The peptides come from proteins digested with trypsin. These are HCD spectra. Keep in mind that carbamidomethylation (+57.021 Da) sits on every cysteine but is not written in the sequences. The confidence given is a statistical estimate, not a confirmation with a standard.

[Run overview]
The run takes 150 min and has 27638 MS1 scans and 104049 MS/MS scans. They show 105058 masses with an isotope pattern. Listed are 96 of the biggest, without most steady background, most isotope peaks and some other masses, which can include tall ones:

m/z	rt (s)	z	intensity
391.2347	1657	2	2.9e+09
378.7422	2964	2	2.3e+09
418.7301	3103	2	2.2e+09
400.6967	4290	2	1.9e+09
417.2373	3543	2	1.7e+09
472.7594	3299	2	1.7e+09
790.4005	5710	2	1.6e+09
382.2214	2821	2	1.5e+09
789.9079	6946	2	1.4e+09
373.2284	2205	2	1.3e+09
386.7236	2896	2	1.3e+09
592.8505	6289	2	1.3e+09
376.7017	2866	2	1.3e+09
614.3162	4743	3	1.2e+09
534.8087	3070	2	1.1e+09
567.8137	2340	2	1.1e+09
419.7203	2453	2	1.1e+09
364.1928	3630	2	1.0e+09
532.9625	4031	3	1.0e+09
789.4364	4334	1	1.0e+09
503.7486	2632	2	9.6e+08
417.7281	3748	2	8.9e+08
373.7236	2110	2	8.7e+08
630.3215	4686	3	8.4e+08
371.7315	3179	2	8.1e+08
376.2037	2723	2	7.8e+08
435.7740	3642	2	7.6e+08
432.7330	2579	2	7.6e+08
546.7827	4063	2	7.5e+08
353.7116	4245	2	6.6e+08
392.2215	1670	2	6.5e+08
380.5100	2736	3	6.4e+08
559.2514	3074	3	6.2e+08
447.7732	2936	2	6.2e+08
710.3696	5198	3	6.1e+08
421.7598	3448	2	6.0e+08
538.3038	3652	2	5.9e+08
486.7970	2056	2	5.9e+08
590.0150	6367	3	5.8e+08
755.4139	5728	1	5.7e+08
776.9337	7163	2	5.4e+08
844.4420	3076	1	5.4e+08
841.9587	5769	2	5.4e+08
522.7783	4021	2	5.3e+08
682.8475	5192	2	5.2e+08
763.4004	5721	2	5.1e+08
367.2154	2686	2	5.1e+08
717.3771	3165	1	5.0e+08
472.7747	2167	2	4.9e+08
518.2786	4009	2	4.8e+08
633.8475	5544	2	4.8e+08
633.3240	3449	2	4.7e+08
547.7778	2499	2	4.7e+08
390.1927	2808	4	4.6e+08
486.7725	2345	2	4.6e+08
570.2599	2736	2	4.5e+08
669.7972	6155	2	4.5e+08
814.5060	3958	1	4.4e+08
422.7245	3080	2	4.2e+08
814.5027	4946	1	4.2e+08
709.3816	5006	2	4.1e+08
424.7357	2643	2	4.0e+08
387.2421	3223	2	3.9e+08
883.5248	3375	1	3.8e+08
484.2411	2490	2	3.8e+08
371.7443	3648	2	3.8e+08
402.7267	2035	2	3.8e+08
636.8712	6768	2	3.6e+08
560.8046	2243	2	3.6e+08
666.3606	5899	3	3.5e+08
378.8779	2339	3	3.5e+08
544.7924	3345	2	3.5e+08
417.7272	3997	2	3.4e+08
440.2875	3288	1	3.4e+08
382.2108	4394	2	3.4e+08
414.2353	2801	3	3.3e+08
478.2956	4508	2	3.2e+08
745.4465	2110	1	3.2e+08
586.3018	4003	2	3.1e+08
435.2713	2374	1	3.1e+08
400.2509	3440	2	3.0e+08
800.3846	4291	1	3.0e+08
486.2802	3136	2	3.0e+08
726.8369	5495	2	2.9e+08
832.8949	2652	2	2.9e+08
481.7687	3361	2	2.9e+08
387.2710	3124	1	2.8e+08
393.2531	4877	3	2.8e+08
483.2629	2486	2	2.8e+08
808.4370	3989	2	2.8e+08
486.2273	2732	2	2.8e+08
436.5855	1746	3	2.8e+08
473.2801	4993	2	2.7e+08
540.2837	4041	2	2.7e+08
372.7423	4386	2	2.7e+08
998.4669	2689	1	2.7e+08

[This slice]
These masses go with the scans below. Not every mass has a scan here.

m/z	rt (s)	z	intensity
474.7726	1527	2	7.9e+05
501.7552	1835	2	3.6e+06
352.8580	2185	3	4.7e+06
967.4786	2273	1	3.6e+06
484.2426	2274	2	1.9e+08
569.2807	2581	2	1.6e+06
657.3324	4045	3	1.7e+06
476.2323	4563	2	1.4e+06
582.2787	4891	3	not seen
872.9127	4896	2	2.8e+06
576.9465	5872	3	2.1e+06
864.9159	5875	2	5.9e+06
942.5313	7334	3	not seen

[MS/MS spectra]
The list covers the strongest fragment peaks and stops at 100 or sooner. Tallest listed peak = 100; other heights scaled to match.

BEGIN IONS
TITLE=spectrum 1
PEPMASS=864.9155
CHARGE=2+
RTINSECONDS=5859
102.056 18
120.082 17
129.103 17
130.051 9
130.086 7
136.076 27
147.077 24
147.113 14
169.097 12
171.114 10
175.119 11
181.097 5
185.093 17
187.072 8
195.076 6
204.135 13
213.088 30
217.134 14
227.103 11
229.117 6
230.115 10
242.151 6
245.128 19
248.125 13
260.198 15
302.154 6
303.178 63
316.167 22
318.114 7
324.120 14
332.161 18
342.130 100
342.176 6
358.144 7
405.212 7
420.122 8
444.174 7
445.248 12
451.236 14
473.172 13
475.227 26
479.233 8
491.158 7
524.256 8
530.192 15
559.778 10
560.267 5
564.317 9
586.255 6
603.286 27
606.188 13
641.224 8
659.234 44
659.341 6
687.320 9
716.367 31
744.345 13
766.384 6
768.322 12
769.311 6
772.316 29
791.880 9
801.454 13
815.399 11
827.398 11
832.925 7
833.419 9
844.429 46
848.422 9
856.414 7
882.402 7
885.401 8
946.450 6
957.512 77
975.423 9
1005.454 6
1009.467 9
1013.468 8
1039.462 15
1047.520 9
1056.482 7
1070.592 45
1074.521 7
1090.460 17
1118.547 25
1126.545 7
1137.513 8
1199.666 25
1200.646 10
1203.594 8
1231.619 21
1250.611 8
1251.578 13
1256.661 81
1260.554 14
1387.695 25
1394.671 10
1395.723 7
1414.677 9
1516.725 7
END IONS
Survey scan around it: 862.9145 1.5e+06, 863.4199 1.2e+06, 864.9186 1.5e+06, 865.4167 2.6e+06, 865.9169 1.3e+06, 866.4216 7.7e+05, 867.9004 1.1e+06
ID: DPEMGEIIQLQGDQR (firm)
Peak annotations:
ion	m/z
y1	175.119
y2	303.178
y4	475.227
y5	603.286
y6	716.367
y7	844.429
y8	957.512
y9	1070.592
y11	1256.661
y12	1387.695
b2	213.088
b3	342.130
b4	473.172
b5	530.192
b6	659.234
b7	772.316
b8	885.401
b9	1013.468
b10	1126.545
y5-NH3	586.255
y7-NH3	827.398
b2-H2O	195.076
b3-H2O	324.120
b6-H2O	641.224
a2	185.093
internal GE	187.072
internal PE	227.103
internal IQ	242.151
internal EMG	318.114
internal PEM	358.144
E immonium	102.056

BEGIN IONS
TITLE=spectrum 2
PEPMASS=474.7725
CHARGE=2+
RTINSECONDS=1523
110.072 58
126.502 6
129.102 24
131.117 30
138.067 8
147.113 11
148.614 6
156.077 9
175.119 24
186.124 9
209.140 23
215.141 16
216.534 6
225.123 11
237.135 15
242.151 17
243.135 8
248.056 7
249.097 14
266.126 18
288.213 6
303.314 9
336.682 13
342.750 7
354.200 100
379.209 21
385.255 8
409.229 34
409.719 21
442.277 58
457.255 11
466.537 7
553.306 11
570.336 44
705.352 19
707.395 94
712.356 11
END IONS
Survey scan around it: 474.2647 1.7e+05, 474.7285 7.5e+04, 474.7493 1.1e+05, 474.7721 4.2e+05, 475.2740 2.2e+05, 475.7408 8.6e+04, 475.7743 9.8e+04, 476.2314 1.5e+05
ID: LQHQGPLR (firm)
Peak annotations:
ion	m/z
y1	175.119
y3	385.255
y4	442.277
y5	570.336
y6	707.395
y6^2	354.200
b2	242.151
b3	379.209
y5-NH3	553.306
y7-NH3^2	409.719
b2-NH3	225.123
internal QH	266.126
H immonium	110.072

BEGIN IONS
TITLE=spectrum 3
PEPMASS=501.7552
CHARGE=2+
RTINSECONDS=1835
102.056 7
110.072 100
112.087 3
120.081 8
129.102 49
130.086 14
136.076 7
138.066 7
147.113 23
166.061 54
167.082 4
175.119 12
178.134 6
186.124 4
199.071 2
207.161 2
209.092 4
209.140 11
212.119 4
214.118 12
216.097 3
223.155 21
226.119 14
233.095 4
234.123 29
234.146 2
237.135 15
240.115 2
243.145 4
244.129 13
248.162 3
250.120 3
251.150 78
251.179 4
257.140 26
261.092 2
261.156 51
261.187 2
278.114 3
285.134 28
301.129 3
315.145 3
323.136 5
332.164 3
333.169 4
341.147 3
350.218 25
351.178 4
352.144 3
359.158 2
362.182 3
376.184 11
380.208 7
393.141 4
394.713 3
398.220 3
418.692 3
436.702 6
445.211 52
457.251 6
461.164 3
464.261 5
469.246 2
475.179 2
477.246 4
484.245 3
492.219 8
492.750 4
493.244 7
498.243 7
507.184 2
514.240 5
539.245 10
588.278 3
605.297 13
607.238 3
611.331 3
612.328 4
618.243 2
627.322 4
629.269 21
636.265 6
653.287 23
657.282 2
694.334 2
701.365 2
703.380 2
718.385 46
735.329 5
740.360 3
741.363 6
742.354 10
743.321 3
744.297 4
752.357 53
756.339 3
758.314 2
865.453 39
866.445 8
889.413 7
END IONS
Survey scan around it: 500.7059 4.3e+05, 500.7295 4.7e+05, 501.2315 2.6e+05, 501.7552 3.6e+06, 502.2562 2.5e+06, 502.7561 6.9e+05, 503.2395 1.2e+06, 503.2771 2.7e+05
ID: IHVNYDNK (firm)
Peak annotations:
ion	m/z
y1	147.113
y2	261.156
y3	376.184
y4	539.245
y5	653.287
y6	752.357
y7	889.413
y7^2	445.211
b2	251.150
b3	350.218
b4	464.261
b5	627.322
b6	742.354
y1-H2O	129.102
y1-NH3	130.086
y2-H2O	243.145
y2-NH3	244.129
y3-NH3	359.158
y5-NH3	636.265
y6-NH3	735.329
y7-NH3^2	436.702
a2	223.155
precursor-H2O^2	492.750
precursor-NH3^2	493.244
internal VN-CO	186.124
internal HV-CO	209.140
internal VN	214.118
internal HV	237.135
internal NY-CO	250.120
internal NY	278.114
internal HVN	351.178
internal NYD	393.141
internal NYDN	507.184
internal HVNY	514.240
H immonium	110.072
Y immonium	136.076
Probably co-isolated: HFLQTSNR (2+), giving y1 175.119, b2 285.134, b3 398.220, y5 605.297, y6 718.385, y7 865.453

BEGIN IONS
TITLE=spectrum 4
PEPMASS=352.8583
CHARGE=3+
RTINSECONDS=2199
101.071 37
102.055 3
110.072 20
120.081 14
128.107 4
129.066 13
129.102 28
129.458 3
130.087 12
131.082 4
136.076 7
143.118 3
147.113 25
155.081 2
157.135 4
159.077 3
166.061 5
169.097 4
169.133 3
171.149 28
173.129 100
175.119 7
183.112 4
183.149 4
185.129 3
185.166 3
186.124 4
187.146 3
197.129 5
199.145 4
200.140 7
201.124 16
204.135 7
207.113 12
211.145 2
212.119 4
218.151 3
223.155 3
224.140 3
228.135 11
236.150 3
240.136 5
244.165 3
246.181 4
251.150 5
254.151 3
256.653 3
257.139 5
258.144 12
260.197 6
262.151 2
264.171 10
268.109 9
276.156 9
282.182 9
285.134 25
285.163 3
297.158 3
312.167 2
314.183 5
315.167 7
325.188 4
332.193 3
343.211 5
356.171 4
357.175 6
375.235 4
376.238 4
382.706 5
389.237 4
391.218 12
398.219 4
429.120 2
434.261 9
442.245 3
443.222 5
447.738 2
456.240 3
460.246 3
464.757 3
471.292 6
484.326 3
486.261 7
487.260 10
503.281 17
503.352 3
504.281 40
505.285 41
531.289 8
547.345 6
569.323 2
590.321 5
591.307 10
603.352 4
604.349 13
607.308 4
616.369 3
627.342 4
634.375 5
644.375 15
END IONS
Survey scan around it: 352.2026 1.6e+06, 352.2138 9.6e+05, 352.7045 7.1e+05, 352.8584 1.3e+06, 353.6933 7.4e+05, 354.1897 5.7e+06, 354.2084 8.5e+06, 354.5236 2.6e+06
ID: GAFHLAQQGK (firm)
Peak annotations:
ion	m/z
y1	147.113
y2	204.135
y3	332.193
y5	531.289
y6	644.375
y7^2	391.218
y8^2	464.757
b2	129.066
y1-H2O	129.102
y1-NH3	130.087
y2-H2O	186.124
y3-H2O	314.183
y3-NH3	315.167
y4-H2O	442.245
y4-NH3	443.222
y6-NH3	627.342
y7-NH3^2	382.706
y8-NH3^2	456.240
a2	101.071
internal AFH	356.171
internal FHL	398.219
H immonium	110.072
F immonium	120.081

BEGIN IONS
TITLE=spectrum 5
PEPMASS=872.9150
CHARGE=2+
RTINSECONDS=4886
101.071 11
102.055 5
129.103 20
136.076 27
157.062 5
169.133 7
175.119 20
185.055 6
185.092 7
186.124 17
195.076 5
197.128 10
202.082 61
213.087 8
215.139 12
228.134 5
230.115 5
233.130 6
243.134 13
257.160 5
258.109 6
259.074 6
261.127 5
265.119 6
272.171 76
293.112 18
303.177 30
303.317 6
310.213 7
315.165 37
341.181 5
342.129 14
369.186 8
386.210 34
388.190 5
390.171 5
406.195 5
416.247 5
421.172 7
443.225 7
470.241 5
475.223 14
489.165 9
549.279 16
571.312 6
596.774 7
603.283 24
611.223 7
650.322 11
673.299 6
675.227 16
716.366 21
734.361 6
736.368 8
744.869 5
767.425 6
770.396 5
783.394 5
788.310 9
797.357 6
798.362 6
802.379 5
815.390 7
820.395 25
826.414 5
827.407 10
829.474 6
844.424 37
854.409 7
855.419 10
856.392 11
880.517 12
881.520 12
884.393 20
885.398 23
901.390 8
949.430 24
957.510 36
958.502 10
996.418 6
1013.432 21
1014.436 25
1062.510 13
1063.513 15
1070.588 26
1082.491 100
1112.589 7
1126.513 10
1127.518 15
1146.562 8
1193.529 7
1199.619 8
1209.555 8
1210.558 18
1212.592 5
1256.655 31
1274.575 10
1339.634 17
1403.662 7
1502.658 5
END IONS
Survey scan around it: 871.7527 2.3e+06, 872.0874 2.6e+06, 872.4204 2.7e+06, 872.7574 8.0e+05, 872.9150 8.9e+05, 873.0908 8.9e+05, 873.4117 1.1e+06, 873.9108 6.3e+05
Compared with scan 1, this peptide measures about 16.00 Da heavier. The peaks in common include scan 1's y2, y4, y5, y6, y7, y8, y9 and y11. Shifted by that mass: scan 1's b4 to 489.165, b6 to 675.227, b7 to 788.310, b8 to 901.390.
ID: DPEM(ox)GEIIQLQGDQR (firm)
Peak annotations:
ion	m/z
y1	175.119
y2	303.177
y4	475.223
y5	603.283
y6	716.366
y7	844.424
y8	957.510
y9	1070.588
y11	1256.655
y14^2	815.390
b2	213.087
b3	342.129
b4	489.165
b6	675.227
b7	788.310
b8	901.390
y7-H2O	826.414
y14-CH4SO^2	783.394
b2-H2O	195.076
a2	185.092
Q immonium	101.071
E immonium	102.055

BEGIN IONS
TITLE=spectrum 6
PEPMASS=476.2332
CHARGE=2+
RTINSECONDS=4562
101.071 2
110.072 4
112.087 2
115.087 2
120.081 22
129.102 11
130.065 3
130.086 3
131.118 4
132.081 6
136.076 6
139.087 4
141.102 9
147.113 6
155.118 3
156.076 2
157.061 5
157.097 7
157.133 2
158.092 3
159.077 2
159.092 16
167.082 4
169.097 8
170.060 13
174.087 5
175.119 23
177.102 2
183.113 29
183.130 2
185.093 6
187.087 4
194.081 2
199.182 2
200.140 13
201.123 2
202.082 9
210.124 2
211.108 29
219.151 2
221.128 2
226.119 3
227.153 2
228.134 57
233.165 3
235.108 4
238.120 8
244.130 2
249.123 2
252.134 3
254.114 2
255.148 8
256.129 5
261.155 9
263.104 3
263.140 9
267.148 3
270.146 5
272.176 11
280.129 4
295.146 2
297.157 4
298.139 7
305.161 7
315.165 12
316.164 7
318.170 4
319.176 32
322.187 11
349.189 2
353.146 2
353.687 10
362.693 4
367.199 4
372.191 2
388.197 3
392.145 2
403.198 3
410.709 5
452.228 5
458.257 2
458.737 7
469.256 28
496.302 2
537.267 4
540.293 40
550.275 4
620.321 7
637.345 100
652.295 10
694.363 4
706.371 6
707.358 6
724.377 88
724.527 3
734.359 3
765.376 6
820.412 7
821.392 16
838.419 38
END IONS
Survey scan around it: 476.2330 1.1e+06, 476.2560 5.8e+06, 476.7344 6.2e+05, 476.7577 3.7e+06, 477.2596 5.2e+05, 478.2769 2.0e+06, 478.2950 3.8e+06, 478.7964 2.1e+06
ID: WIDFENK (good)
Peak annotations:
ion	m/z
y1	147.113
y2	261.155
y4	537.267
y5	652.295
y6	765.376
y1-H2O	129.102
y1-NH3	130.086
y2-NH3	244.130
y3-H2O	372.191
a2	272.176
F immonium	120.081
W immonium	159.092

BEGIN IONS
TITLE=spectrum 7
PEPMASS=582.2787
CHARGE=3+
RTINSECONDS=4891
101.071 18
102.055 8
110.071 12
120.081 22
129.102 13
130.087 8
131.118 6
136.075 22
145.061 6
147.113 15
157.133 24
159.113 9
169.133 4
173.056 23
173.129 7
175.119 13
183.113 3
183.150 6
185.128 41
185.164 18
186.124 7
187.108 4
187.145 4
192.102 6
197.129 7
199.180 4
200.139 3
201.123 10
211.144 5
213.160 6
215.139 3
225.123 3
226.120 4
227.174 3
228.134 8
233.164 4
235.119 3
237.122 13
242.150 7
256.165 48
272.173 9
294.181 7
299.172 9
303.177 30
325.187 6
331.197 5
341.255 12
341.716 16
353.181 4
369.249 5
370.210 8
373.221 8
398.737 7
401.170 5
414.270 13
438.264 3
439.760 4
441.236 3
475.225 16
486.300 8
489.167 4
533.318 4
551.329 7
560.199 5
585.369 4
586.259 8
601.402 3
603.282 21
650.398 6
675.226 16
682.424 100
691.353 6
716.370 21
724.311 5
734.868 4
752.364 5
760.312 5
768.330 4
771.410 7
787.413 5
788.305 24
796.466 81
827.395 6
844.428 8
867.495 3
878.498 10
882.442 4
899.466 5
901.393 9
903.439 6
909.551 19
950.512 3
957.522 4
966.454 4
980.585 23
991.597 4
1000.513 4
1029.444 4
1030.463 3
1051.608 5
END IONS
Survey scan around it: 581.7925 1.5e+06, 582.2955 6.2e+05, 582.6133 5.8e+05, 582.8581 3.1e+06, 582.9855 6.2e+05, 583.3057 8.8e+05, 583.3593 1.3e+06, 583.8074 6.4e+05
Same neutral mass as scan 5, in a different charge state and at about the same time. Recurring here: scan 5's b8, y1, y2, y4, y5, y6, y7 and y8.
ID: DPEM(ox)GEIIQLQGDQR (firm)
Peak annotations:
ion	m/z
y1	175.119
y2	303.177
y4	475.225
y5	603.282
y6	716.370
y7	844.428
y8	957.522
b4	489.167
b6	675.226
b7	788.305
b8	901.393
b9	1029.444
y5-NH3	586.259
y7-NH3	827.395
b7-CH4SO	724.311
a7	760.312
Q immonium	101.071
E immonium	102.055

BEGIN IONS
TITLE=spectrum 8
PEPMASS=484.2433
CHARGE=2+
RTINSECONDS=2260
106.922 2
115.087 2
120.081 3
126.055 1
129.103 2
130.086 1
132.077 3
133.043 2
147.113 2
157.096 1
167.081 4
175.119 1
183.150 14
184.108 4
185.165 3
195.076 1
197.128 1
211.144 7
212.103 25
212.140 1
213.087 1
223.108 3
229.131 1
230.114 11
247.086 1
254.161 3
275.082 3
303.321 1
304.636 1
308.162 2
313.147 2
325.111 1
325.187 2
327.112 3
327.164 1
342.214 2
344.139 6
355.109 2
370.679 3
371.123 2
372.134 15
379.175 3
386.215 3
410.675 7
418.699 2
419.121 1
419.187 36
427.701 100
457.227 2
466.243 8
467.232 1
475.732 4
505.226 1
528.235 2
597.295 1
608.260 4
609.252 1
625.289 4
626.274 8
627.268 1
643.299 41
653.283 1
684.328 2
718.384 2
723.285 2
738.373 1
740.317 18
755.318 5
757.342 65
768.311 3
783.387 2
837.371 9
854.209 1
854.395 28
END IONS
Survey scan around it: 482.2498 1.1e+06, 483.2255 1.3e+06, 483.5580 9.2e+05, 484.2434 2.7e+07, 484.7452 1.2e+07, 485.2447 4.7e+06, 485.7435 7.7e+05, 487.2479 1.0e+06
ID: LPNCPRPN (firm)
Peak annotations:
ion	m/z
y2	230.114
y3	386.215
y5	643.299
y6	757.342
y6^2	379.175
y7	854.395
y7^2	427.701
b2	211.144
b3	325.187
b6	738.373
y2-H2O	212.103
y2-NH3	213.087
y4-NH3	466.243
y5-NH3	626.274
y6-NH3	740.317
y7-NH3	837.371
y7-NH3^2	419.187
b3-NH3	308.162
a2	183.150
precursor-NH3^2	475.732
internal NC-CO	247.086
internal PR	254.161
internal NC	275.082
internal PNC	372.134
internal NCPR	528.235
internal PNCPR	625.289
C(cam) immonium	133.043

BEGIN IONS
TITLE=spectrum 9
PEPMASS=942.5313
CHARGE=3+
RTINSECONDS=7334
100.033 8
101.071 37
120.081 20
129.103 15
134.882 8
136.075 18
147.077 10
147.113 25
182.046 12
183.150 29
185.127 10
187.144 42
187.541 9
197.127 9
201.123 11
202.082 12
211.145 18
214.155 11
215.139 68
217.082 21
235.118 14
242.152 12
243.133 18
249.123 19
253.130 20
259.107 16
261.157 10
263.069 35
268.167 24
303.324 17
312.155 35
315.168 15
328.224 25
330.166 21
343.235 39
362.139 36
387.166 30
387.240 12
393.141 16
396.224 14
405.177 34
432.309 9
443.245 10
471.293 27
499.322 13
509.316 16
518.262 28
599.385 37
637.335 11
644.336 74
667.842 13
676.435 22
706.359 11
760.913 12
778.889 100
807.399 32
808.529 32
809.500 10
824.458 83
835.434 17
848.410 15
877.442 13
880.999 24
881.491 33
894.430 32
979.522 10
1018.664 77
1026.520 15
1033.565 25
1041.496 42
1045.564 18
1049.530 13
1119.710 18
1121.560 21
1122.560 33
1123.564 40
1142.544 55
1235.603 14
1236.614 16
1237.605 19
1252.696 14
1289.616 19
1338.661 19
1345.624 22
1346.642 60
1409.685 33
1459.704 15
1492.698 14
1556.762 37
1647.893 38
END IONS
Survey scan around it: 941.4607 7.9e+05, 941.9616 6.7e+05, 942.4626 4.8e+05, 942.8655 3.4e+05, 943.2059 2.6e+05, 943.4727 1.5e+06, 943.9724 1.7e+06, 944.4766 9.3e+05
ID: TIIAGAGGAAHLPGM(ox)VAAMTPLPVIGVPVK (fair) or TIIAGAGGAAHLPGMVAAM(ox)TPLPVIGVPVK (speculative)
Same sequence; the site is what is uncertain.
Peak annotations, taking the likeliest candidate:
ion	m/z
y1	147.113
y3	343.235
y5	499.322
y8	808.529
y10	1018.664
y11	1119.710
b2	215.139
b3	328.224
b12	1033.565
b15^2	667.842
y1-H2O	129.103
b2-H2O	197.127
a2	187.144

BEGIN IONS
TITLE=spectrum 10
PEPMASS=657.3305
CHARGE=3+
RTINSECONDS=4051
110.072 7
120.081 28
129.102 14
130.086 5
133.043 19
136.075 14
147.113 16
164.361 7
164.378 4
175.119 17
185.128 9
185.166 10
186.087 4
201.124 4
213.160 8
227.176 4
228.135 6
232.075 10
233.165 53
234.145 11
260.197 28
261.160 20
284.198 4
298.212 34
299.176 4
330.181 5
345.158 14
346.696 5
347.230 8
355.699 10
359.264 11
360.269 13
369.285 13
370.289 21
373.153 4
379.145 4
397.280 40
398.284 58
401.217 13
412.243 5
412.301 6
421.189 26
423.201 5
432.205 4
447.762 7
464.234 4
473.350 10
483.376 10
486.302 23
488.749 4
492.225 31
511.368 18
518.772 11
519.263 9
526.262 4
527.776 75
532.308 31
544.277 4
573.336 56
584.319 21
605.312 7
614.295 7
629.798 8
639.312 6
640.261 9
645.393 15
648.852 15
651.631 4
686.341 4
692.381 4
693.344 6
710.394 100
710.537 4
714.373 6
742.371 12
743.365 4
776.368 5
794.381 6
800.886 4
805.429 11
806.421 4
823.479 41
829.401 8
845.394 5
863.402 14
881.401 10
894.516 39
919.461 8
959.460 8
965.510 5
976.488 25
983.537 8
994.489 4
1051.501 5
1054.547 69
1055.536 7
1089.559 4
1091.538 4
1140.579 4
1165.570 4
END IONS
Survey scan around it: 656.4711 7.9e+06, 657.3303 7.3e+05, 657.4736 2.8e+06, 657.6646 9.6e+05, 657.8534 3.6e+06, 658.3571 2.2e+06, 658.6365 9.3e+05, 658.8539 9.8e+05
ID: LVNHDNTSLGNCIGQLSK (firm)
Peak annotations:
ion	m/z
y1	147.113
y2	234.145
y3	347.230
y5	532.308
y6	645.393
y7	805.429
y8	919.461
y9	976.488
y9^2	488.749
b2	213.160
b7	794.381
b8	881.401
b9	994.489
b10^2	526.262
b11	1165.570
y1-H2O	129.102
y1-NH3	130.086
y9-NH3	959.460
b7-H2O	776.368
b8-H2O	863.402
b8-H2O^2	432.205
a2	185.166
H immonium	110.072
C(cam) immonium	133.043

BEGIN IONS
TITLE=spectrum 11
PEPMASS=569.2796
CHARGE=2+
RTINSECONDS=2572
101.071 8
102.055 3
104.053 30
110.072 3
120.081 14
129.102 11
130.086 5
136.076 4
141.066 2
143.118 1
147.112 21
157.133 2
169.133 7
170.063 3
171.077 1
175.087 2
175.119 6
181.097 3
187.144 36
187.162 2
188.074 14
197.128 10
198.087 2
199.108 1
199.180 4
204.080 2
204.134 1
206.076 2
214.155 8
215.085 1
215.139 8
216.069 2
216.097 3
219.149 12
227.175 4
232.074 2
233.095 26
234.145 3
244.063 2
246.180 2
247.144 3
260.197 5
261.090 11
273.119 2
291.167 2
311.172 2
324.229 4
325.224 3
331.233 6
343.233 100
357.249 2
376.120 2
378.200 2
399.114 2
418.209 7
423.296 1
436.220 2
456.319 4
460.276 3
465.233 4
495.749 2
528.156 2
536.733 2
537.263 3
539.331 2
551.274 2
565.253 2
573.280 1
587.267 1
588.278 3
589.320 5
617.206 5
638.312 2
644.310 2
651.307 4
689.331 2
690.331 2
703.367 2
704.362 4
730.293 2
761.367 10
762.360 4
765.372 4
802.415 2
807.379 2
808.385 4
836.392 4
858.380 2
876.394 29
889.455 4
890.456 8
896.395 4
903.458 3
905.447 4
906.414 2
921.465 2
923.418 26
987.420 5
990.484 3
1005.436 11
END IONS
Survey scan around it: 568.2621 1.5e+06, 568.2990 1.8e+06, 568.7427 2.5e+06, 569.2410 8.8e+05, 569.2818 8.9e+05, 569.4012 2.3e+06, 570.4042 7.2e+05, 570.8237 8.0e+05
ID: TISGQWSGSSK (firm)
Peak annotations:
ion	m/z
y1	147.112
y2	234.145
y4	378.200
y5	465.233
y6	651.307
y8	836.392
y9	923.418
b2	215.139
y1-H2O	129.102
y1-NH3	130.086
y7-H2O	761.367
b2-H2O	197.128
a2	187.144
internal SGQ	273.119
Q immonium	101.071

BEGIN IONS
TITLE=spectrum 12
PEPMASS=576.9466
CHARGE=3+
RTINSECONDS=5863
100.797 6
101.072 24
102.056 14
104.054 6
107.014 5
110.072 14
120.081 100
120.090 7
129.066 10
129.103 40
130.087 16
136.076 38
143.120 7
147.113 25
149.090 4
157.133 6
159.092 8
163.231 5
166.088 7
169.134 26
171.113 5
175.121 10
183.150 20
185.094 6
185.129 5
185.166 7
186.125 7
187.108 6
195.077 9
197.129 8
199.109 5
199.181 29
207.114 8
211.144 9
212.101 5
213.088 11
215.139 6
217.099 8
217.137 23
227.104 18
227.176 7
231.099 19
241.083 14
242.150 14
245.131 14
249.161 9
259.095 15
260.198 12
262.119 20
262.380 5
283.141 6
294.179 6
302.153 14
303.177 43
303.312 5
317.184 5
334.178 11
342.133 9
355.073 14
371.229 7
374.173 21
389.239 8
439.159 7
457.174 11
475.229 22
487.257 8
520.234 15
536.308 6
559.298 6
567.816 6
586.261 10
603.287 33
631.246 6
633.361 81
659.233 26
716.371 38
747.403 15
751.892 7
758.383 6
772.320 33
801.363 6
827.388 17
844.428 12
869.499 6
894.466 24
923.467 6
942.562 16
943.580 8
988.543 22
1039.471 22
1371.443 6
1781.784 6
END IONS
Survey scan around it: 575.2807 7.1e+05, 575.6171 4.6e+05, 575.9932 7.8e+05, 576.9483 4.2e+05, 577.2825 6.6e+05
Same neutral mass as scan 1, at another charge and at about the same time. Recurring here: that scan's b6, b7, y1, y2, y4, y5, y6 and y7.
ID: DPEMGEIIQLQGDQR (firm)
Peak annotations:
ion	m/z
y1	175.121
y2	303.177
y4	475.229
y5	603.287
y6	716.371
y7	844.428
b2	213.088
b3	342.133
b6	659.233
b7	772.320
y5-NH3	586.261
b2-H2O	195.077
a2	185.094
a6	631.246
Q immonium	101.072
E immonium	102.056
M immonium	104.054

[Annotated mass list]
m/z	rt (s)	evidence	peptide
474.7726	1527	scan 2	LQHQGPLR
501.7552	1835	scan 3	IHVNYDNK
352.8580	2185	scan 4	GAFHLAQQGK
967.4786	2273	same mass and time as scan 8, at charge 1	LPNCPRPN
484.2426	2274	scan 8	LPNCPRPN
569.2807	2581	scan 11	TISGQWSGSSK
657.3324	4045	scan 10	LVNHDNTSLGNCIGQLSK
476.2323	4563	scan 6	WIDFENK
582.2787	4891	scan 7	DPEM(ox)GEIIQLQGDQR
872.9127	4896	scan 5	DPEM(ox)GEIIQLQGDQR
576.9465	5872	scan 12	DPEMGEIIQLQGDQR
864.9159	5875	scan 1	DPEMGEIIQLQGDQR
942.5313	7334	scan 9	TIIAGAGGAAHLPGM(ox)VAAMTPLPVIGVPVK (site uncertain)